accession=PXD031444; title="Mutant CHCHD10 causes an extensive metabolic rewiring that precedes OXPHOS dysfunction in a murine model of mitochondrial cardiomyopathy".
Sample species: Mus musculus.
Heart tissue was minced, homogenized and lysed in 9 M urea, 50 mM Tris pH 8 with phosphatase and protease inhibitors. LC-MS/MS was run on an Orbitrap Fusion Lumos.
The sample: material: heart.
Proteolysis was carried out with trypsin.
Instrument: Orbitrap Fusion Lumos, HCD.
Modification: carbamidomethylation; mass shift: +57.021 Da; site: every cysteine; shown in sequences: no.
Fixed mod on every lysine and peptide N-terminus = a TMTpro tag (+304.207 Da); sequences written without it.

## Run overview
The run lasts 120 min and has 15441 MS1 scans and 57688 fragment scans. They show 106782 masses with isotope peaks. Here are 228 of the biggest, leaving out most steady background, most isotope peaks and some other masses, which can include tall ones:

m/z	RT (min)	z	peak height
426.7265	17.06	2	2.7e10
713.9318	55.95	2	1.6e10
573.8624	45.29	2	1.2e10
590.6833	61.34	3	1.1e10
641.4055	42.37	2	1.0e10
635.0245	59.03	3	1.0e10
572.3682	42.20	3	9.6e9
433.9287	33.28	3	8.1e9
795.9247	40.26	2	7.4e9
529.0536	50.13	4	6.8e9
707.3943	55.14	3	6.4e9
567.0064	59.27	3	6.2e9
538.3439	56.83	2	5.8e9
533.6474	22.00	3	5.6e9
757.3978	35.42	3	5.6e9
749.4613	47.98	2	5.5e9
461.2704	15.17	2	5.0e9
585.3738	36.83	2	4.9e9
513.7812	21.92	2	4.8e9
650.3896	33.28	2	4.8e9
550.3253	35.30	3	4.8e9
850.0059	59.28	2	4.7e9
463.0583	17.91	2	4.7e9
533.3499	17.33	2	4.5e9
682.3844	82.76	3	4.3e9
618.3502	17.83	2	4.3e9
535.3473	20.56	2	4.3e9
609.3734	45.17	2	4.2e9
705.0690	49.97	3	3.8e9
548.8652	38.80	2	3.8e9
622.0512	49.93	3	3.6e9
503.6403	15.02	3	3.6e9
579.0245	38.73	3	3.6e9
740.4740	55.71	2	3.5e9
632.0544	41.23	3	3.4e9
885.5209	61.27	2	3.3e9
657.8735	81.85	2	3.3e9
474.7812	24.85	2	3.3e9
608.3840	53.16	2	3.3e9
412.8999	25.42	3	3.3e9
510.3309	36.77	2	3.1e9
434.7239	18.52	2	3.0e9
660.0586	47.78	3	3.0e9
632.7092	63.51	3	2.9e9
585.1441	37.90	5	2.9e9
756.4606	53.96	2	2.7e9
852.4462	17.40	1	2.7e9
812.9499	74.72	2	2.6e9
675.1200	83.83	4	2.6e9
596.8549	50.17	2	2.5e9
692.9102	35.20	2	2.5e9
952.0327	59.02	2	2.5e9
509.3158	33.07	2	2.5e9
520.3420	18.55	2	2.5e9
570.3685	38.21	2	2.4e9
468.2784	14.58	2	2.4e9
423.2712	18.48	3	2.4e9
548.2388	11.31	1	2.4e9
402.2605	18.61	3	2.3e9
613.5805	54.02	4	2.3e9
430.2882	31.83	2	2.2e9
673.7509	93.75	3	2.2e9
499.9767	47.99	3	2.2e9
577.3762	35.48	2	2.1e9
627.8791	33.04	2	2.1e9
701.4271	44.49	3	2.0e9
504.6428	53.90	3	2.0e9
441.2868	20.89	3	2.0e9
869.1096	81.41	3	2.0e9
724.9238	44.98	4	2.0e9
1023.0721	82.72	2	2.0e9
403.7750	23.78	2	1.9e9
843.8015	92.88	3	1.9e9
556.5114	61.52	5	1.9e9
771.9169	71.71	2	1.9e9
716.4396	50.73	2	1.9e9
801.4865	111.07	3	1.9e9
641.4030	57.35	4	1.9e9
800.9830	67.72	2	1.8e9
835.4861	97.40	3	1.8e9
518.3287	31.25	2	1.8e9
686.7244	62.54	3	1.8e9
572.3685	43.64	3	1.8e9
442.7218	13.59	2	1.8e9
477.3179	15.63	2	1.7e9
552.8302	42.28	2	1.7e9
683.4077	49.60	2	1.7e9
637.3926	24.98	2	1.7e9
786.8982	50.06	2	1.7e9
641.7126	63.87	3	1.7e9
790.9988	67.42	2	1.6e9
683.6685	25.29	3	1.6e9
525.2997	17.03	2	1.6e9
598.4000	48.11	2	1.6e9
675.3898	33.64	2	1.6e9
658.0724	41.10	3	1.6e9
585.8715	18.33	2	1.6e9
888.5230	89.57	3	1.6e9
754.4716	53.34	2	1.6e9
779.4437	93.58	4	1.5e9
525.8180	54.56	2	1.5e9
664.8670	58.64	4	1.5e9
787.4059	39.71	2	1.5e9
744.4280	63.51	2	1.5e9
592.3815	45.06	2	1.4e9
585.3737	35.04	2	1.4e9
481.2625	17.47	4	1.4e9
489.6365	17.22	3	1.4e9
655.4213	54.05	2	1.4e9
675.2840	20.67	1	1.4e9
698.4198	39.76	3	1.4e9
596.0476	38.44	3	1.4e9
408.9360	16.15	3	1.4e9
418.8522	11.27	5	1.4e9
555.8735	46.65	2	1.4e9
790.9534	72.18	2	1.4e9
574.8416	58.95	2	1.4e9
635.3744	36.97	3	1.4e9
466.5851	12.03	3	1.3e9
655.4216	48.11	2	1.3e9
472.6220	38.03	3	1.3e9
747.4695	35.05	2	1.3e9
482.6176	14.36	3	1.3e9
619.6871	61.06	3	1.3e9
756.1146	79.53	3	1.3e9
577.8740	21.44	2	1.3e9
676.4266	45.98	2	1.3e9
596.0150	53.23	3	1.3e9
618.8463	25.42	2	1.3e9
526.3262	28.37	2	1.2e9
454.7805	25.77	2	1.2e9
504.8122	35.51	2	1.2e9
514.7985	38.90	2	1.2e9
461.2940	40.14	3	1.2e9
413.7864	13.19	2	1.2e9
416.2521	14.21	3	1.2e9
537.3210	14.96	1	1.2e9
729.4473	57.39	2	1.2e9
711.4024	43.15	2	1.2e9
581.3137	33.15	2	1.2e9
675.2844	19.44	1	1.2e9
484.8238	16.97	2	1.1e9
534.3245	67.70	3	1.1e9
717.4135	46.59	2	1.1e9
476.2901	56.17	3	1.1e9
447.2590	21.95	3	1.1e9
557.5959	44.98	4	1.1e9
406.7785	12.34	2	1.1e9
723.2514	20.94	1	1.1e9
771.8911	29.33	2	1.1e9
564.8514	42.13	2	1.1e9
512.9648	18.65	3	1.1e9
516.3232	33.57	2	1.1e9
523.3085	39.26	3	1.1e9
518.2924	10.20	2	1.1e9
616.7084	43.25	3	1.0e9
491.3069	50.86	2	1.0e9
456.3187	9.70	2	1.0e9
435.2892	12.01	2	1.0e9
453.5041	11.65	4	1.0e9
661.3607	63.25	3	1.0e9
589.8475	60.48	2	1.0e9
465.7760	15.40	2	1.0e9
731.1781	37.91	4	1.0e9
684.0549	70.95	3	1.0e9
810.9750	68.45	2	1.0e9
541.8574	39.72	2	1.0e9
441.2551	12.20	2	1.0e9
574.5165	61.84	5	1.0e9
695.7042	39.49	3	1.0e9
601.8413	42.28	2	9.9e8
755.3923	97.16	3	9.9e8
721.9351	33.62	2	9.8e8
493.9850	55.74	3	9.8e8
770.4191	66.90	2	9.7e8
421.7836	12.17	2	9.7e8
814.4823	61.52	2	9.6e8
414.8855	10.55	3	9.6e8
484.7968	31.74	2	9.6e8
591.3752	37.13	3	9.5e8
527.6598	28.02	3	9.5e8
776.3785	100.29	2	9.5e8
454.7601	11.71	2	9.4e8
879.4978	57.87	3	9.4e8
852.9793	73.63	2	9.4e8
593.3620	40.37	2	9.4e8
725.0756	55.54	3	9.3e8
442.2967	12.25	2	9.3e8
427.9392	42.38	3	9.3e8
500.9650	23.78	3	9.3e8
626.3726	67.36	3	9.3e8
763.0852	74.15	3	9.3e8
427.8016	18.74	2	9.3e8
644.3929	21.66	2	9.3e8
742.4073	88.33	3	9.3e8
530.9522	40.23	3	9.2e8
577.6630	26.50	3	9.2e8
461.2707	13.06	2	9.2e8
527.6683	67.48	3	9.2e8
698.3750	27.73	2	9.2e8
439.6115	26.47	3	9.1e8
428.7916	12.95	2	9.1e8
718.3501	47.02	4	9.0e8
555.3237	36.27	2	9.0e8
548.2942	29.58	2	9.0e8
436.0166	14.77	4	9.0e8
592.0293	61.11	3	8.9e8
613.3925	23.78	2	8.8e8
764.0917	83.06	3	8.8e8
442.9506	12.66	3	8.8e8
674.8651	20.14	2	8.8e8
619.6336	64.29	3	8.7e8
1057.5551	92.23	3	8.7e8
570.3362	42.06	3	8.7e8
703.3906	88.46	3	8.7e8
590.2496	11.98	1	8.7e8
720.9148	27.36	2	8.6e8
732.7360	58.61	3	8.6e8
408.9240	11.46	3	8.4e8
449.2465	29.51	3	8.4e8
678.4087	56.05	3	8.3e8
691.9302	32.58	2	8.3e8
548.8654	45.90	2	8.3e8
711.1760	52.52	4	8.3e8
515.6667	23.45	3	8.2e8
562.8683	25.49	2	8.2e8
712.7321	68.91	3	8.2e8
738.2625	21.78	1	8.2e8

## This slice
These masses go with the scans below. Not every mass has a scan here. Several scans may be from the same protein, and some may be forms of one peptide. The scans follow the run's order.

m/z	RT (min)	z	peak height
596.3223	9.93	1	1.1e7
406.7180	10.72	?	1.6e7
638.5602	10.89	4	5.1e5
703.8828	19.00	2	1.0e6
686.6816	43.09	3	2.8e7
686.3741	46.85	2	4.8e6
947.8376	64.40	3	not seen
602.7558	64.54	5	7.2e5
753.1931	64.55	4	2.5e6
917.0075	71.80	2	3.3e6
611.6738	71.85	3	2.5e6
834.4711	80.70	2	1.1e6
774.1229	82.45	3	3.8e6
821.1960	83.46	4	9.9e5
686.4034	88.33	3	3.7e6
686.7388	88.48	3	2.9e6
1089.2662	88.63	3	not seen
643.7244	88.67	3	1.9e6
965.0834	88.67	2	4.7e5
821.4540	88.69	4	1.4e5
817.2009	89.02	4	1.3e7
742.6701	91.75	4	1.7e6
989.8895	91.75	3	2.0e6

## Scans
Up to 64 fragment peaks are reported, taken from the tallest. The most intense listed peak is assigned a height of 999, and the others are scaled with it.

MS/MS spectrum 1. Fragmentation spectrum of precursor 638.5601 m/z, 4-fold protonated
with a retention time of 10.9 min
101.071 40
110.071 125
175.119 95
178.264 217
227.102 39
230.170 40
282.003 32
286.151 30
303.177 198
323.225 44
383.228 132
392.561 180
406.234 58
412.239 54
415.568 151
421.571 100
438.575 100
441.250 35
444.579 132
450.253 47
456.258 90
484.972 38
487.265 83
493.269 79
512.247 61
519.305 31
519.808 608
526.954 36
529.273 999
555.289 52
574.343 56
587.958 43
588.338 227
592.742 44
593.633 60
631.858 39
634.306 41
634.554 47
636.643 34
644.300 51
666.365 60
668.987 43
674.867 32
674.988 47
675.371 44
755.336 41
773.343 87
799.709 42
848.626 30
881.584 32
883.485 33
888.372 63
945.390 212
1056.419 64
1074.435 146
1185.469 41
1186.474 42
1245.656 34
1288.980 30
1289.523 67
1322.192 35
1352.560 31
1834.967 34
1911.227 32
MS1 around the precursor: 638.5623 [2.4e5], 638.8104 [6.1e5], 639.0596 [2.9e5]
Potential peptides:
- KEGDHSSQEGDEDPEQR, probability 99%
Annotated peaks: [(101.07, "imm(Q)"), (110.07, "imm(H)"), (175.12, "y1"), (227.10, "internal-PE"), (286.15, "y2-NH3"), (303.18, "y2"), (392.56, "b5+++"), (421.57, "b6+++"), (493.27, "b8+++"), (512.25, "y4-NH3"), (519.81, "b4++"), (529.27, "y4"), (555.29, "b10+++"), (588.34, "b5++"), (592.74, "y10-H2O++"), (593.63, "b11+++"), (631.86, "b6++"), (634.31, "precursor-NH3++++"), (634.55, "precursor-NH3++++ iso1"), (636.64, "b12+++"), (644.30, "y5"), (666.37, "b7-H2O++"), (674.99, "b13+++"), (675.37, "b7++"), (755.34, "y6-H2O"), (773.34, "y6"), (888.37, "y7"), (945.39, "y8"), (1056.42, "y9-H2O"), (1074.44, "y9"), (1185.47, "y10-NH3"), (1186.47, "y10-NH3 iso1"), (1289.52, "y11")]

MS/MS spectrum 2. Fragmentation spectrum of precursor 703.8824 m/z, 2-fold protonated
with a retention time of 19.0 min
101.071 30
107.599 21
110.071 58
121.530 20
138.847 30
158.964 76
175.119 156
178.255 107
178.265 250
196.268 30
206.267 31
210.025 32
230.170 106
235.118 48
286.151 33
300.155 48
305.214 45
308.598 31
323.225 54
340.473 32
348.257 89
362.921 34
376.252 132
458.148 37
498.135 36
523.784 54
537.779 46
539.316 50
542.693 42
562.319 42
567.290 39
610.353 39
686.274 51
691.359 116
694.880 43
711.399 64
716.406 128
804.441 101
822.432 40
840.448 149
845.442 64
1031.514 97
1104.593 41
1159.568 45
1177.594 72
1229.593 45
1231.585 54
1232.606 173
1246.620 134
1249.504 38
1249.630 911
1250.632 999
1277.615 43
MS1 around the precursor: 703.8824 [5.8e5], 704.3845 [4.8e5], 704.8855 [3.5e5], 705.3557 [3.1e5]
Potential peptides:
- AGEEITQAQR, probability 99%
Annotated peaks: [(101.07, "imm(Q)"), (175.12, "y1"), (286.15, "y2-NH3"), (305.21, "tag ion"), (348.26, "a1"), (376.25, "b1"), (562.32, "b3"), (691.36, "b4"), (694.88, "precursor-H2O++"), (716.41, "y6"), (804.44, "b5"), (845.44, "y7"), (1031.51, "y9"), (1104.59, "b8")]

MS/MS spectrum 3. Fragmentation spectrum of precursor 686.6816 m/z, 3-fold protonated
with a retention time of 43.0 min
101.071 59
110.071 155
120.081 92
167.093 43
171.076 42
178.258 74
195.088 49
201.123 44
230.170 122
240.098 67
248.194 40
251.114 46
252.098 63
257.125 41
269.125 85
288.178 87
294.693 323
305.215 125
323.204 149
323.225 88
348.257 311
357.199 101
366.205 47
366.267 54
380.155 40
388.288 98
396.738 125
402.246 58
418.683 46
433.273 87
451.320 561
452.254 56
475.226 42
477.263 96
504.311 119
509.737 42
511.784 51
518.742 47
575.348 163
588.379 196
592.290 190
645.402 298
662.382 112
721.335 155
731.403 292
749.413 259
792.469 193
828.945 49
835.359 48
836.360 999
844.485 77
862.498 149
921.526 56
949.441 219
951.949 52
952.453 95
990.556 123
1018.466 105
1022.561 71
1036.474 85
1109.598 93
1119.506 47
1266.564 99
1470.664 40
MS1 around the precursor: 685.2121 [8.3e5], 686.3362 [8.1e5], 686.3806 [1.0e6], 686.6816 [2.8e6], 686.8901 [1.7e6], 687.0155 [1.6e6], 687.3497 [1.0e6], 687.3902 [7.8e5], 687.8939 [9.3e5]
Potential peptides:
- GDDEDISTEFGHK, probability 99%
Annotated peaks: [(110.07, "imm(H)"), (120.08, "imm(F)"), (167.09, "internal-GH-CO"), (195.09, "internal-GH"), (201.12, "internal-IS"), (294.69, "y2++"), (305.22, "tag ion"), (323.20, "y3++"), (396.74, "y4++"), (451.32, "y1"), (452.25, "y5-H2O++"), (477.26, "b2"), (511.78, "y6++"), (588.38, "y2"), (592.29, "b3"), (645.40, "y3"), (721.34, "b4"), (792.47, "y4"), (836.36, "b5"), (949.44, "b6"), (1018.47, "b7-H2O"), (1022.56, "y6"), (1036.47, "b7"), (1109.60, "y7"), (1119.51, "b8-H2O"), (1266.56, "b9"), (1470.66, "b11")]

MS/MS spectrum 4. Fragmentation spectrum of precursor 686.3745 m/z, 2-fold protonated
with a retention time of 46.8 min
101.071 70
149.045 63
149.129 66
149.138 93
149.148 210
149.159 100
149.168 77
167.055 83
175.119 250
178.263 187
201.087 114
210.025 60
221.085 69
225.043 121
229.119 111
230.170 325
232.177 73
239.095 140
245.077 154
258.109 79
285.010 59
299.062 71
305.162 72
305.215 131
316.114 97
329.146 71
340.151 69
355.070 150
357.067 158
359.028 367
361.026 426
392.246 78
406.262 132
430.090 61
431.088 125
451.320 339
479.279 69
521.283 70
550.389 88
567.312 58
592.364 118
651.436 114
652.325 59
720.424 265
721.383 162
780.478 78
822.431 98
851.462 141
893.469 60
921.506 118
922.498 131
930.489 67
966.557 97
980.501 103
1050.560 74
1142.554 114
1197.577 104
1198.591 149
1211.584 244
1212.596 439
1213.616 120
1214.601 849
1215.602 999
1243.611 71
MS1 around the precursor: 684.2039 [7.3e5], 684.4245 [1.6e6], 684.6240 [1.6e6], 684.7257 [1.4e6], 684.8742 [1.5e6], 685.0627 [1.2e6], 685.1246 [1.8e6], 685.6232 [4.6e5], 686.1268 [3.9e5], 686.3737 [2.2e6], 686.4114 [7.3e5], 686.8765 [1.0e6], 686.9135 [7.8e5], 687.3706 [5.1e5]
Potential peptides:
- SSLQMAQFR, probability 99%
Annotated peaks: [(101.07, "imm(Q)"), (175.12, "y1"), (305.16, "y2-NH3"), (305.22, "tag ion"), (392.25, "b1"), (479.28, "b2"), (521.28, "y4"), (592.36, "b3"), (652.33, "y5"), (720.42, "b4"), (851.46, "b5"), (893.47, "y7"), (922.50, "b6"), (980.50, "y8"), (1050.56, "b7")]

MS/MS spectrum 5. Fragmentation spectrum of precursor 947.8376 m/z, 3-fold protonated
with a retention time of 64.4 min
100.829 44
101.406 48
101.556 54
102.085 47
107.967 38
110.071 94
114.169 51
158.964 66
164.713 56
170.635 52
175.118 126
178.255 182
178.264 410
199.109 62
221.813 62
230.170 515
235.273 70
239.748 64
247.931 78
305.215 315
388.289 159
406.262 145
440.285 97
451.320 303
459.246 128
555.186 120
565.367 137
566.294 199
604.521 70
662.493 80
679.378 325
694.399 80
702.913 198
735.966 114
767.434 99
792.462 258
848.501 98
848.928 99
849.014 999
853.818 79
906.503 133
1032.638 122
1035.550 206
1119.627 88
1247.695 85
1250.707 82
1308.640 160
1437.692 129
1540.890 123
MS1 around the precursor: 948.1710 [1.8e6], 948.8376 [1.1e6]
Potential peptides: unassigned

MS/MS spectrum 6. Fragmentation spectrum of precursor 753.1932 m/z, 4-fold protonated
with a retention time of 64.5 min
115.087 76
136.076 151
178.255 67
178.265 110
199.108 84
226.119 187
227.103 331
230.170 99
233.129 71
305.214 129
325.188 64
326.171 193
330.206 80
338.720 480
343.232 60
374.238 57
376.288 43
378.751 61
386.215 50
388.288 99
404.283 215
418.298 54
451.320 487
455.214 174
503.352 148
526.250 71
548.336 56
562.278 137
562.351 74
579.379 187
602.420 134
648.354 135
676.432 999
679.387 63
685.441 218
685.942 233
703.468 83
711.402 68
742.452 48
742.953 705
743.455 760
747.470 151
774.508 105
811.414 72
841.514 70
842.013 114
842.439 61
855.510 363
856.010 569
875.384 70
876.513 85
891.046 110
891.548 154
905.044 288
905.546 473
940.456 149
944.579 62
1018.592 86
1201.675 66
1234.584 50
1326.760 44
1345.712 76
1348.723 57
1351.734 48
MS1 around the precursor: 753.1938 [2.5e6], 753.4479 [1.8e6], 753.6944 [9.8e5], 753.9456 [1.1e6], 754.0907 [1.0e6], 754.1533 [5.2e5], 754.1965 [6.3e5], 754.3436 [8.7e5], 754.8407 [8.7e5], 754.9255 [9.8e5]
Potential peptides:
- VVVTAYKDPQVPEVEAPQK, probability 99%
Annotated peaks: [(136.08, "imm(Y)"), (199.11, "internal-PE-CO"), (226.12, "internal-PQ"), (227.10, "internal-PE"), (305.21, "tag ion"), (325.19, "internal-PQV"), (326.17, "internal-VPE"), (330.21, "y3-NH3++"), (338.72, "y3++"), (374.24, "y4++"), (376.29, "a1"), (404.28, "b1"), (451.32, "y1"), (455.21, "internal-PEVE"), (503.35, "b2"), (526.25, "internal-PEVEA"), (548.34, "internal-KD"), (562.35, "y2-NH3"), (579.38, "y2"), (602.42, "b3"), (676.43, "y3"), (685.44, "b7++"), (685.94, "b7++ iso1"), (703.47, "b4"), (711.40, "internal-YKD"), (742.95, "b8++"), (743.46, "b8++ iso1"), (747.47, "y4"), (774.51, "b5"), (855.51, "b10++"), (856.01, "b10++ iso1"), (876.51, "y5"), (905.04, "b11++"), (905.55, "b11++ iso1"), (1201.68, "y8")]

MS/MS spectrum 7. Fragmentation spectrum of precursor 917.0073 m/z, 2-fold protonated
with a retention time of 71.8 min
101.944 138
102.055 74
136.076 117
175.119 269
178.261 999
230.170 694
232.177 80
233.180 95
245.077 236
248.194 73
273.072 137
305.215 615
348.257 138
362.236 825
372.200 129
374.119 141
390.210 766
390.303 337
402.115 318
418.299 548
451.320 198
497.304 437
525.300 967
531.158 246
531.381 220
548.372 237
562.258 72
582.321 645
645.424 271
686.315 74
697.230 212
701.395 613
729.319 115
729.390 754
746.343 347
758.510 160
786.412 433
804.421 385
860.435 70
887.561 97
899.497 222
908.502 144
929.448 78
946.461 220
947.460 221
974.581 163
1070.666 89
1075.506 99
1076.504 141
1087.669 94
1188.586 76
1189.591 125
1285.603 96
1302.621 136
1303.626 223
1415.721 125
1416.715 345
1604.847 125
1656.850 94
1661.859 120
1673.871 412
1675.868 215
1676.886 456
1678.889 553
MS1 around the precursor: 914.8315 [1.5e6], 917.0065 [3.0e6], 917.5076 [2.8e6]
Potential peptides:
- LLNLESLPSGDQSR, probability 99%
Annotated peaks: [(102.06, "imm(E)"), (175.12, "y1"), (305.22, "tag ion"), (372.20, "y3-H2O"), (390.21, "y3"), (390.30, "a1"), (418.30, "b1"), (531.38, "b2"), (562.26, "y5"), (645.42, "b3"), (729.32, "y7-NH3"), (746.34, "y7"), (758.51, "b4"), (887.56, "b5"), (946.46, "y9"), (947.46, "y9 iso1"), (974.58, "b6"), (1075.51, "y10"), (1087.67, "b7"), (1188.59, "y11"), (1285.60, "y12-NH3"), (1302.62, "y12"), (1415.72, "y13")]

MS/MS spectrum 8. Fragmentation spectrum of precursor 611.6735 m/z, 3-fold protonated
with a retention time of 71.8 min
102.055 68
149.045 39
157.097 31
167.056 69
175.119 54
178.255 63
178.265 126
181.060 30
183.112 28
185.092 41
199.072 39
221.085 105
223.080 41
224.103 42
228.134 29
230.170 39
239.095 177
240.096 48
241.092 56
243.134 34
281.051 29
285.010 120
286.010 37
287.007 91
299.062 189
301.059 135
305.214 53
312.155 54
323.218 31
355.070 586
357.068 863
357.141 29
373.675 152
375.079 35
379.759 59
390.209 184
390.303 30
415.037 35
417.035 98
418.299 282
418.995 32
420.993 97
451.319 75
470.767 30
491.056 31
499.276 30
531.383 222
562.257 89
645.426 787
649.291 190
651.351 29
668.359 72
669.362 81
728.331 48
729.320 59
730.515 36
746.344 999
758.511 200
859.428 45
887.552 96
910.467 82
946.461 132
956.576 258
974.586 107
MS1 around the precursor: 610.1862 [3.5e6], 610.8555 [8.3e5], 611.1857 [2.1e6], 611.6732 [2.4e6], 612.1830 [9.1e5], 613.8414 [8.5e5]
The same neutral mass as scan 7, in a different charge state and at about the same time. Shared peaks include scan 7's b4, b5, b6, y1, y3, y5, y7 and y9.
Potential peptides:
- LLNLESLPSGDQSR, probability 99%
Annotated peaks: [(102.06, "imm(E)"), (157.10, "internal-PS-CO"), (175.12, "y1"), (185.09, "internal-PS"), (228.13, "internal-LN"), (243.13, "internal-LE"), (305.21, "tag ion"), (357.14, "internal-PSGD"), (373.68, "y7++"), (390.21, "y3"), (390.30, "a1"), (418.30, "b1"), (531.38, "b2"), (562.26, "y5"), (645.43, "b3"), (649.29, "y6"), (728.33, "y7-H2O"), (729.32, "y7-NH3"), (730.52, "a4"), (746.34, "y7"), (758.51, "b4"), (859.43, "y8"), (887.55, "b5"), (946.46, "y9"), (956.58, "b6-H2O"), (974.59, "b6")]

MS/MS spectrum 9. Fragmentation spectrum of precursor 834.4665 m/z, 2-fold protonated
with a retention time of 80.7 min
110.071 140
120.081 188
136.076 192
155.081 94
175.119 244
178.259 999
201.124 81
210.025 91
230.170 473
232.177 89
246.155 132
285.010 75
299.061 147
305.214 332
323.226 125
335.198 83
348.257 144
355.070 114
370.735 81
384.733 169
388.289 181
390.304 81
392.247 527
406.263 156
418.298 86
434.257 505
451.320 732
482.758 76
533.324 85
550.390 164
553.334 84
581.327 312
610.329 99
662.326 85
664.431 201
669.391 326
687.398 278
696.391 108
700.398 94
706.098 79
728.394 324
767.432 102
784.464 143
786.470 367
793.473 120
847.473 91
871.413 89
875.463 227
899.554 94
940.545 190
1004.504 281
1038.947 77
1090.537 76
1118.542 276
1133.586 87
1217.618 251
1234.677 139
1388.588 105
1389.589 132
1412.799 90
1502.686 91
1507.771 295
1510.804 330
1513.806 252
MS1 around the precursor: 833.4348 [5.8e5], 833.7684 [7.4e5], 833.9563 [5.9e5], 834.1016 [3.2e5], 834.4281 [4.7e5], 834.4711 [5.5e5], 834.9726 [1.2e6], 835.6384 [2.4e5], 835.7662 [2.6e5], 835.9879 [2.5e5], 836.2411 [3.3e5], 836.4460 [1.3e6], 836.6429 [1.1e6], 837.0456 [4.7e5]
Potential peptides:
- EFFFENVK, probability 99%
Annotated peaks: [(120.08, "imm(F)"), (305.21, "tag ion"), (406.26, "a1"), (434.26, "b1"), (451.32, "y1"), (550.39, "y2"), (553.33, "a2"), (581.33, "b2"), (664.43, "y3"), (700.40, "a3"), (728.39, "b3"), (793.47, "y4"), (847.47, "a4"), (875.46, "b4"), (940.55, "y5"), (1004.50, "b5"), (1118.54, "b6"), (1217.62, "b7"), (1234.68, "y7")]

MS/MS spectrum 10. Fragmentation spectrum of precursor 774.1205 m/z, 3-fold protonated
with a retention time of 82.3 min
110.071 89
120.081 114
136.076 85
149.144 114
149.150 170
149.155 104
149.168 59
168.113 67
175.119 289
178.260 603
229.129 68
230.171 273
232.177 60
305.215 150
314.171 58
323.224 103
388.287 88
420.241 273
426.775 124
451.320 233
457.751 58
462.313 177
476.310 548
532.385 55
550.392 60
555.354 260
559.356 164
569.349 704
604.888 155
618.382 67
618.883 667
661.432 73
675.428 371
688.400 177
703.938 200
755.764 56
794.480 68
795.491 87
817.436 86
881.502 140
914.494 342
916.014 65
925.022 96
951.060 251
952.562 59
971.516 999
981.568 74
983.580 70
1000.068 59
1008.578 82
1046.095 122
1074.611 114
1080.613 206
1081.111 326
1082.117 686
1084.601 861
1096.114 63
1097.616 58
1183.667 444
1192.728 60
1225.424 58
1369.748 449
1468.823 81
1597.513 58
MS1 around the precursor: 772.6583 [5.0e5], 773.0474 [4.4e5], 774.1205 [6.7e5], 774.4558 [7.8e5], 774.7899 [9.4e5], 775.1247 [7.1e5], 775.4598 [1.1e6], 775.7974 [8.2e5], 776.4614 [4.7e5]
Potential peptides:
- DKVWVLGPEESILAR, probability 99%
Annotated peaks: [(175.12, "y1"), (229.13, "y2-NH3"), (305.22, "tag ion"), (420.24, "b1"), (426.78, "b2++"), (457.75, "y8++"), (476.31, "b3++"), (559.36, "y5"), (569.35, "b4++"), (618.88, "b5++"), (675.43, "b6++"), (688.40, "y6"), (703.94, "b7++"), (817.44, "y7"), (881.50, "b10++"), (914.49, "y8"), (916.01, "b11-H2O++"), (925.02, "b11++"), (951.06, "y14++"), (971.52, "y9"), (981.57, "b12++"), (1084.60, "y10"), (1183.67, "y11"), (1369.75, "y12"), (1468.82, "y13")]

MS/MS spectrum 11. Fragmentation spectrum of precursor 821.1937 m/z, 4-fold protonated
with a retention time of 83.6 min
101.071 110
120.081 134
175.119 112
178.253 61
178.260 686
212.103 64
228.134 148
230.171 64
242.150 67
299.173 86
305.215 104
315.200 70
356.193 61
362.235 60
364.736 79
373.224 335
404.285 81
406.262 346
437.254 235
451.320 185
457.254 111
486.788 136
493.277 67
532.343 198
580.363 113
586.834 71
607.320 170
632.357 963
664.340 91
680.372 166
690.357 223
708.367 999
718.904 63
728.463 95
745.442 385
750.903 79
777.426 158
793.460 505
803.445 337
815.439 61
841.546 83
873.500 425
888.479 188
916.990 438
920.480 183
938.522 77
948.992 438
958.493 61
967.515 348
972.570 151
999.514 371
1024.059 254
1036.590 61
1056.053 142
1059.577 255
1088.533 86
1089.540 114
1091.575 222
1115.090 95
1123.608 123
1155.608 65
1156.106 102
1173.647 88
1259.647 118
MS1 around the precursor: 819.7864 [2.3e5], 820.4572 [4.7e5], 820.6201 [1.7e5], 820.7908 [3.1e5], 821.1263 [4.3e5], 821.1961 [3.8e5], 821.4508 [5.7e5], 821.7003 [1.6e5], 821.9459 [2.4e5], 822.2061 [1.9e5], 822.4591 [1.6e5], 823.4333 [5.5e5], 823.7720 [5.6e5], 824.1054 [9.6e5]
Potential peptides:
- TPEIQVQALTGPNQGITEILM(ox)NRPNAR, probability 99%
Annotated peaks: [(101.07, "imm(Q)"), (175.12, "y1"), (299.17, "internal-VQA"), (305.22, "tag ion"), (356.19, "internal-QVQ"), (406.26, "b1"), (457.25, "y4"), (632.36, "b3"), (718.90, "y13-CH4SO++"), (745.44, "b4"), (750.90, "y13++"), (873.50, "b5"), (888.48, "y16-CH4SO++"), (916.99, "y17-CH4SO++"), (920.48, "y16++"), (948.99, "y17++"), (967.52, "y18-CH4SO++"), (972.57, "b6"), (999.51, "y18++"), (1024.06, "y19-CH4SO++"), (1056.05, "y19++"), (1059.58, "y20-CH4SO++"), (1091.58, "y20++"), (1123.61, "y21-CH4SO++"), (1155.61, "y21++"), (1156.11, "y21++ iso1")]

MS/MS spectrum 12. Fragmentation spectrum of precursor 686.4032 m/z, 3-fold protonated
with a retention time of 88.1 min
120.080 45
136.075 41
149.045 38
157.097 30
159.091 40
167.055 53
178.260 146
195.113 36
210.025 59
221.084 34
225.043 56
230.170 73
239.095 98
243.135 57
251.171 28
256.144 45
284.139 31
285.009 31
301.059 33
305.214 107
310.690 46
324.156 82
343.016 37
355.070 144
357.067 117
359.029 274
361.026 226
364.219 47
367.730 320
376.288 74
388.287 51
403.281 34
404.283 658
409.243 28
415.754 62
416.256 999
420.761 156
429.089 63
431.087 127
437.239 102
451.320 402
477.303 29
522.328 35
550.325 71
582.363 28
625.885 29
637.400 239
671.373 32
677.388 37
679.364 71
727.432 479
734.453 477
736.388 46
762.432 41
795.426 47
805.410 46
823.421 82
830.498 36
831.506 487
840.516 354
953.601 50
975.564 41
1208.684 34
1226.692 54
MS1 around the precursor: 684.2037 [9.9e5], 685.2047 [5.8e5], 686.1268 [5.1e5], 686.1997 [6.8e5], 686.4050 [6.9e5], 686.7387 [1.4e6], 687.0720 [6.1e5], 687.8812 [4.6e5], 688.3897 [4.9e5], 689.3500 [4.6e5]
Potential peptides:
- VPPELLEGSPPWK, probability 99%
Annotated peaks: [(159.09, "imm(W)"), (195.11, "internal-PP"), (243.14, "internal-EL"), (256.14, "internal-PW-CO"), (284.14, "internal-PW"), (305.21, "tag ion"), (310.69, "y2-NH3++"), (324.16, "internal-PPE"), (367.73, "y3++"), (376.29, "a1"), (404.28, "b1"), (416.26, "y4++"), (437.24, "internal-PPEL"), (451.32, "y1"), (550.33, "internal-PPELL"), (637.40, "y2"), (679.36, "internal-PPELLE"), (727.43, "b4"), (734.45, "y3"), (831.51, "y4"), (840.52, "b5"), (953.60, "b6"), (975.56, "y6"), (1208.68, "b9-H2O"), (1226.69, "b9")]

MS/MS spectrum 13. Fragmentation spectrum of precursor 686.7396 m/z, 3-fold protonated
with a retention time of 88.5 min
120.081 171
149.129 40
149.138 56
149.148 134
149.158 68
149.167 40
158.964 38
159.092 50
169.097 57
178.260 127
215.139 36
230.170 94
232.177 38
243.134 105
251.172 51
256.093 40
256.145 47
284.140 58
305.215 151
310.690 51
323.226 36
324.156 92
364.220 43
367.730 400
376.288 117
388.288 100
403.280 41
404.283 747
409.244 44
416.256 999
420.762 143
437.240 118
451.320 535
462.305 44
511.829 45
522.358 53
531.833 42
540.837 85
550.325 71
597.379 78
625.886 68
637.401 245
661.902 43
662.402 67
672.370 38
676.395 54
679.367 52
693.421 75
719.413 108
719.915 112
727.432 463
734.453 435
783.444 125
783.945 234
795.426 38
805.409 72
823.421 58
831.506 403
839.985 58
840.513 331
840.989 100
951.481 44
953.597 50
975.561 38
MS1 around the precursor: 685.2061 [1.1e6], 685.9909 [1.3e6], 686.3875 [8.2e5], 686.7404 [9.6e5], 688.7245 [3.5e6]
Potential peptides:
- VPPELLEGSPPWK via the M+1 peak, probability 99%
Annotated peaks: [(159.09, "imm(W)"), (215.14, "internal-EL-CO"), (243.13, "internal-EL"), (256.15, "internal-PW-CO"), (284.14, "internal-PW"), (305.22, "tag ion"), (310.69, "y2-NH3++"), (324.16, "internal-PPE"), (367.73, "y3++"), (376.29, "a1"), (404.28, "b1"), (416.26, "y4++"), (437.24, "internal-PPEL"), (451.32, "y1"), (550.33, "internal-PPELL"), (637.40, "y2"), (679.37, "internal-PPELLE"), (727.43, "b4"), (734.45, "y3"), (831.51, "y4"), (840.51, "b5"), (953.60, "b6"), (975.56, "y6")]

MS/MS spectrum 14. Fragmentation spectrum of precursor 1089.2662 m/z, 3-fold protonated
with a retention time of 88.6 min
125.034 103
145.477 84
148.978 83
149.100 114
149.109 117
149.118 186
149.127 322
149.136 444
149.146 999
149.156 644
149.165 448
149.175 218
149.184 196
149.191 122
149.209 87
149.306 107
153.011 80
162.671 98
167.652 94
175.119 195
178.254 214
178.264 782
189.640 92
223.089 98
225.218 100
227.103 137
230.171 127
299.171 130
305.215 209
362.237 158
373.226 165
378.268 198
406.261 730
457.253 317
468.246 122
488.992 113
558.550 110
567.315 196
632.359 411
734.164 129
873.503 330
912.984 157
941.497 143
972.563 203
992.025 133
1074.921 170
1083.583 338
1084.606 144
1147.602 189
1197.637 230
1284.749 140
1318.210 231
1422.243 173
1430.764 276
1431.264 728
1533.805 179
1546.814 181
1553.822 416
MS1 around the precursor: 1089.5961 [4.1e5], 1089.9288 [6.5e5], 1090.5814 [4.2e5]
Against scan 11, the neutral mass is about 15.97 Da lighter. Shared peaks include scan 11's b1, b3, b5, b6, y1 and y4. Moved by the same mass, divided by the ion's charge: that scan's y20++ to 1083.58, y21++ to 1147.60.
Potential peptides:
- TPEIQVQALTGPNQGITEILMNRPNAR, probability 90%
Annotated peaks: [(175.12, "y1"), (299.17, "internal-VQA"), (305.22, "tag ion"), (378.27, "a1"), (406.26, "b1"), (457.25, "y4"), (468.25, "internal-PEIQ"), (567.32, "internal-PEIQV"), (632.36, "b3"), (873.50, "b5"), (972.56, "b6"), (1083.58, "y20++"), (1084.61, "y9"), (1147.60, "y21++"), (1284.75, "b9"), (1422.24, "y26-NH3++"), (1430.76, "y26++"), (1431.26, "y26++ iso1")]

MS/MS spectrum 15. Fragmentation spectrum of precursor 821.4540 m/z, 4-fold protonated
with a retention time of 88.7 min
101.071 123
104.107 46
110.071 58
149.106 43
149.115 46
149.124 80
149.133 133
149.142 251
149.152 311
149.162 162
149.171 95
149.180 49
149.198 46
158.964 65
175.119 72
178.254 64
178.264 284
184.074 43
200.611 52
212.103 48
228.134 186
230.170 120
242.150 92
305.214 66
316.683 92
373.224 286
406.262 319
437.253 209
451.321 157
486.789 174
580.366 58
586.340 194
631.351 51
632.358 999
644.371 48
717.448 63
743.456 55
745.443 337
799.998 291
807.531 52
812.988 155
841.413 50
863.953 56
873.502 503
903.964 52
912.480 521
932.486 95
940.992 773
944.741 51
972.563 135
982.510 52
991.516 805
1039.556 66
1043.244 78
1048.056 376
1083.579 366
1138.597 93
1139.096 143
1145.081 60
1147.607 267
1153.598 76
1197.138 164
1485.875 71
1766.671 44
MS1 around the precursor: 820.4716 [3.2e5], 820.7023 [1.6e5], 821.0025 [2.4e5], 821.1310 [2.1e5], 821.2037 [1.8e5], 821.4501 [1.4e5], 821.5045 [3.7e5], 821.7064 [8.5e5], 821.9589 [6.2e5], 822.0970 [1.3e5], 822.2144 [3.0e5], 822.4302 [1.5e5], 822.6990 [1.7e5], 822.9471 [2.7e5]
Potential peptides:
- TPEIQVQALTGP(ox)NQGITEILMNRPNAR via the M+1 peak, probability 70%
- TPEIQVQALTGPNQGITEILM(ox)NRPNAR via the M+1 peak, probability 20%
The fragments leave the site open.
Annotated peaks (best match): [(101.07, "imm(Q)"), (175.12, "y1"), (305.21, "tag ion"), (406.26, "b1"), (632.36, "b3"), (717.45, "a4"), (745.44, "b4"), (841.41, "y7-NH3"), (863.95, "y15++"), (873.50, "b5"), (972.56, "b6")]

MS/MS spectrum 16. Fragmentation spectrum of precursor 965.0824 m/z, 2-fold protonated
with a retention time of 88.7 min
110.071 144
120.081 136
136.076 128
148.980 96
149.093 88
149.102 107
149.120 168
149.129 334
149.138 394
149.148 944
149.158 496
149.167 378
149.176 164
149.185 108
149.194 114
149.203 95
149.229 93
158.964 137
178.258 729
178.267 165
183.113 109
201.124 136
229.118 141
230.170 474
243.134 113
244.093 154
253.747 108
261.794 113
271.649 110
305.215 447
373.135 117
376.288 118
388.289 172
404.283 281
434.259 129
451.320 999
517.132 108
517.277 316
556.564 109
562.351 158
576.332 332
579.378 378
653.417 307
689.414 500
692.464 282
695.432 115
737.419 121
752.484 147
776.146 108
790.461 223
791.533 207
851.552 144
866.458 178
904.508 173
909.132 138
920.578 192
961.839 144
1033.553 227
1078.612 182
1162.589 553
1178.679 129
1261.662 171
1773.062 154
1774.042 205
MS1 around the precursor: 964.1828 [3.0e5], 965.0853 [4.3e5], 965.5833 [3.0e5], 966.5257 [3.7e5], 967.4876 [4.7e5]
Potential peptides:
- VGFEEVIVVTTK, probability 99%
Annotated peaks: [(120.08, "imm(F)"), (305.22, "tag ion"), (376.29, "a1"), (404.28, "b1"), (451.32, "y1"), (653.42, "y3"), (737.42, "b4"), (752.48, "y4"), (851.55, "y5"), (866.46, "b5"), (1078.61, "b7")]

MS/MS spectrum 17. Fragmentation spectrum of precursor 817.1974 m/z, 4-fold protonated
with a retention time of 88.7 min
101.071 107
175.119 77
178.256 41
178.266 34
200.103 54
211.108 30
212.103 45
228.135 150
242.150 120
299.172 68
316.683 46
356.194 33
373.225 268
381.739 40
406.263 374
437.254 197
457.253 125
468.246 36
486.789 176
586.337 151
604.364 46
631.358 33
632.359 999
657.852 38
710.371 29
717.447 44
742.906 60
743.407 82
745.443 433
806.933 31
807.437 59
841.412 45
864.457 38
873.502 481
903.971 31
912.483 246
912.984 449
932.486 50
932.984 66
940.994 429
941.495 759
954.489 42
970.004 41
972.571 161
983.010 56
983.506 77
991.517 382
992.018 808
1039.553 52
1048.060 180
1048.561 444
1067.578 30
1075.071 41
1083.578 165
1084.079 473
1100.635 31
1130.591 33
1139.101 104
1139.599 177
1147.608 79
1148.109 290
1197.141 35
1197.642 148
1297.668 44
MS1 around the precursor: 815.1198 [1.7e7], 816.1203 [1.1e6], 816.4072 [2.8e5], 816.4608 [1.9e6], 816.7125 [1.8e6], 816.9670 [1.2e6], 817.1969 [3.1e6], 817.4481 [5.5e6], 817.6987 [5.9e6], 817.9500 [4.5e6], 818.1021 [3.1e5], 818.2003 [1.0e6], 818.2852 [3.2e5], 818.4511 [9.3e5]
The same neutral mass as scan 14, in a different charge state and at about the same time. The peaks in common include scan 14's b1, b3, b5, b6, y1, y4, y20++ and y21++.
Potential peptides:
- TPEIQVQALTGPNQGITEILMNRPNAR, probability 99%
Annotated peaks: [(101.07, "imm(Q)"), (175.12, "y1"), (200.10, "internal-QA"), (212.10, "internal-PN"), (228.14, "internal-QV"), (242.15, "internal-IQ"), (299.17, "internal-VQA"), (356.19, "internal-QVQ"), (406.26, "b1"), (457.25, "y4"), (468.25, "internal-PEIQ"), (604.36, "a3"), (632.36, "b3"), (657.85, "y11++"), (710.37, "y6-NH3"), (717.45, "a4"), (742.91, "y13++"), (743.41, "y13++ iso1"), (745.44, "b4"), (806.93, "y14++"), (807.44, "y14++ iso1"), (841.41, "y7-NH3"), (873.50, "b5"), (903.97, "y16-NH3++"), (912.48, "y16++"), (912.98, "y16++ iso1"), (932.49, "y17-NH3++"), (932.98, "y17-NH3++ iso1"), (940.99, "y17++"), (941.50, "y17++ iso1"), (954.49, "y8-NH3"), (972.57, "b6"), (983.01, "y18-NH3++"), (983.51, "y18-NH3++ iso1"), (991.52, "y18++"), (992.02, "y18++ iso1"), (1039.55, "y19-NH3++"), (1048.06, "y19++"), (1048.56, "y19++ iso1"), (1067.58, "y9-NH3"), (1075.07, "y20-NH3++"), (1083.58, "y20++"), (1100.64, "b7"), (1139.10, "y21-NH3++"), (1139.60, "y21-NH3++ iso1"), (1147.61, "y21++"), (1197.14, "y22++"), (1297.67, "y11-NH3")]

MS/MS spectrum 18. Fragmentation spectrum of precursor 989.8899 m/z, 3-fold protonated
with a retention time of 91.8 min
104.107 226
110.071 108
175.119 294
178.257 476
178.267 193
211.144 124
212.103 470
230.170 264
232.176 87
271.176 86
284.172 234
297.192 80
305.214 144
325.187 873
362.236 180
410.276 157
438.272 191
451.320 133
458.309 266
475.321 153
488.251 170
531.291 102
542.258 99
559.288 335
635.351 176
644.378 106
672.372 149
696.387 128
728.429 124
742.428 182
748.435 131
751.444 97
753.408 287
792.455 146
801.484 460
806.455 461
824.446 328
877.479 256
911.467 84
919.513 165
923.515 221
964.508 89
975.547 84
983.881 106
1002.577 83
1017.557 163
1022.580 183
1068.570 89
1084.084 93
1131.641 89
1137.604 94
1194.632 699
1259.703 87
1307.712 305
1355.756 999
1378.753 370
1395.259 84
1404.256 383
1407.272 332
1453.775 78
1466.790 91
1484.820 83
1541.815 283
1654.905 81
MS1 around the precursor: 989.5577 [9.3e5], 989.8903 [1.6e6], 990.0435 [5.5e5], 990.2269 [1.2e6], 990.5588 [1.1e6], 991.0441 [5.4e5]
Potential peptides:
- GLCLESSKQPGAITDLTEAVLR via the M+1 peak, probability 98%
Annotated peaks: [(175.12, "y1"), (271.18, "y2-NH3"), (305.21, "tag ion"), (362.24, "b1"), (458.31, "y4"), (475.32, "b2"), (635.35, "b3"), (742.43, "b8++"), (748.44, "b4"), (801.48, "y7"), (806.46, "b9++"), (877.48, "b5"), (964.51, "b6"), (975.55, "b13++"), (983.88, "precursor-NH3+++"), (1017.56, "y9"), (1355.76, "y13")]

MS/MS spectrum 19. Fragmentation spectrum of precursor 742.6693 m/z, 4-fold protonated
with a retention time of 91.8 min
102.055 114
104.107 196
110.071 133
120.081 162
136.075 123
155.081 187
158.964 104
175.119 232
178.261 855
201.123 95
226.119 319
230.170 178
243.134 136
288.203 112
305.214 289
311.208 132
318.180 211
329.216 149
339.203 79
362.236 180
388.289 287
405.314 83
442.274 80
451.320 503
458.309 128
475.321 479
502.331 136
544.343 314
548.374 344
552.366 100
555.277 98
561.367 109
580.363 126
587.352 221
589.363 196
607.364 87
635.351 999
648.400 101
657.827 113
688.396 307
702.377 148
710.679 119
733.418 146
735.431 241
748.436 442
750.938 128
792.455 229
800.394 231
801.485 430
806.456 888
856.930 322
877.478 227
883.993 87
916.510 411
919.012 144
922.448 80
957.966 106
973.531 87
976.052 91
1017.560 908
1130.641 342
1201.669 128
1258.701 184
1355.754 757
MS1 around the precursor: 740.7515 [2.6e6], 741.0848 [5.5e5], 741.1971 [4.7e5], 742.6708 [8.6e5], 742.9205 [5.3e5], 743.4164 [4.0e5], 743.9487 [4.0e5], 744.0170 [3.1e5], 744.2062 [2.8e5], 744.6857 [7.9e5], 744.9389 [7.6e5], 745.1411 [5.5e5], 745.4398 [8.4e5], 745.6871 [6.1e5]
Potential peptides:
- GLCLESSKQPGAITDLTEAVLR via the M+1 peak, probability 99%
Annotated peaks: [(102.06, "imm(E)"), (155.08, "internal-PG"), (175.12, "y1"), (226.12, "internal-QP"), (243.13, "internal-LE"), (288.20, "y2"), (305.21, "tag ion"), (339.20, "internal-PGAI"), (362.24, "b1"), (458.31, "y4"), (475.32, "b2"), (555.28, "internal-PGAITD"), (561.37, "internal-KQ"), (587.35, "y5"), (635.35, "b3"), (648.40, "internal-SKQ"), (688.40, "y6"), (733.42, "b8-H2O++"), (735.43, "internal-SSKQ"), (748.44, "b4"), (801.49, "y7"), (806.46, "b9++"), (877.48, "b5"), (916.51, "y8"), (919.01, "b12++"), (1017.56, "y9"), (1130.64, "y10"), (1201.67, "y11"), (1258.70, "y12"), (1355.75, "y13")]

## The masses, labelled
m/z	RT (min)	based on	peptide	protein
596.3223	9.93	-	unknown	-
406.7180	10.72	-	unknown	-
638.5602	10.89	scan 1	KEGDHSSQEGDEDPEQR	Hrc
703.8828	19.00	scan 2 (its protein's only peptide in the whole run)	AGEEITQAQR	Ncf1 (rests on one peptide)
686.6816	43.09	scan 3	GDDEDISTEFGHK	Hrc
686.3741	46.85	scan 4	SSLQMAQFR	Btnl9
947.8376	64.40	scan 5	unknown	-
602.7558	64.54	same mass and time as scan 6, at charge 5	VVVTAYKDPQVPEVEAPQK	Map4
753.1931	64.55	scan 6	VVVTAYKDPQVPEVEAPQK	Map4
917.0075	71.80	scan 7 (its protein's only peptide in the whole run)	LLNLESLPSGDQSR	Supv3l1 (rests on one peptide)
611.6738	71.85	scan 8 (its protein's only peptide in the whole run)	LLNLESLPSGDQSR	Supv3l1 (rests on one peptide)
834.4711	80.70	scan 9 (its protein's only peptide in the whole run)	EFFFENVK	Ocrl (rests on one peptide)
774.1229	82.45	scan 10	DKVWVLGPEESILAR	Btnl9
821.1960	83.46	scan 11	TPEIQVQALTGPNQGITEILM(ox)NRPNAR	Echdc2
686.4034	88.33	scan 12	VPPELLEGSPPWK	Map4
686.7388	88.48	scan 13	VPPELLEGSPPWK via the M+1 peak	Map4
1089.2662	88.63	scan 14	TPEIQVQALTGPNQGITEILMNRPNAR	Echdc2
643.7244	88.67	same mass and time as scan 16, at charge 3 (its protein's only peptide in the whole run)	VGFEEVIVVTTK	Eif2b3 (rests on one peptide)
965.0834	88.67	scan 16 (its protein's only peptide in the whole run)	VGFEEVIVVTTK	Eif2b3 (rests on one peptide)
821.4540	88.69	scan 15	TPEIQVQALTGP(ox)NQGITEILMNRPNAR via the M+1 peak (site uncertain)	Echdc2
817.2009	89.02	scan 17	TPEIQVQALTGPNQGITEILMNRPNAR	Echdc2
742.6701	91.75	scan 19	GLCLESSKQPGAITDLTEAVLR via the M+1 peak	Map4
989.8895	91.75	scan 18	GLCLESSKQPGAITDLTEAVLR via the M+1 peak	Map4

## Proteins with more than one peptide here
- Scans 1 and 3: 2 peptides of Histidine rich calcium binding protein (Hrc, G5E8J6). These scans cover residues 468-480 and 522-538 of its 738 residues.
- Scans 4 and 10: 2 peptides of Butyrophilin-like protein 9 (Btnl9, Q8BJE2). These scans cover residues 36-50 and 93-101 of its 536 residues.
- Scans 6, 12, 13, 18 and 19: 3 peptides of Microtubule-associated protein (Map4, A0A0G2JFH2). These scans cover residues 64-76, 449-470 and 1022-1040 of its 1441 residues.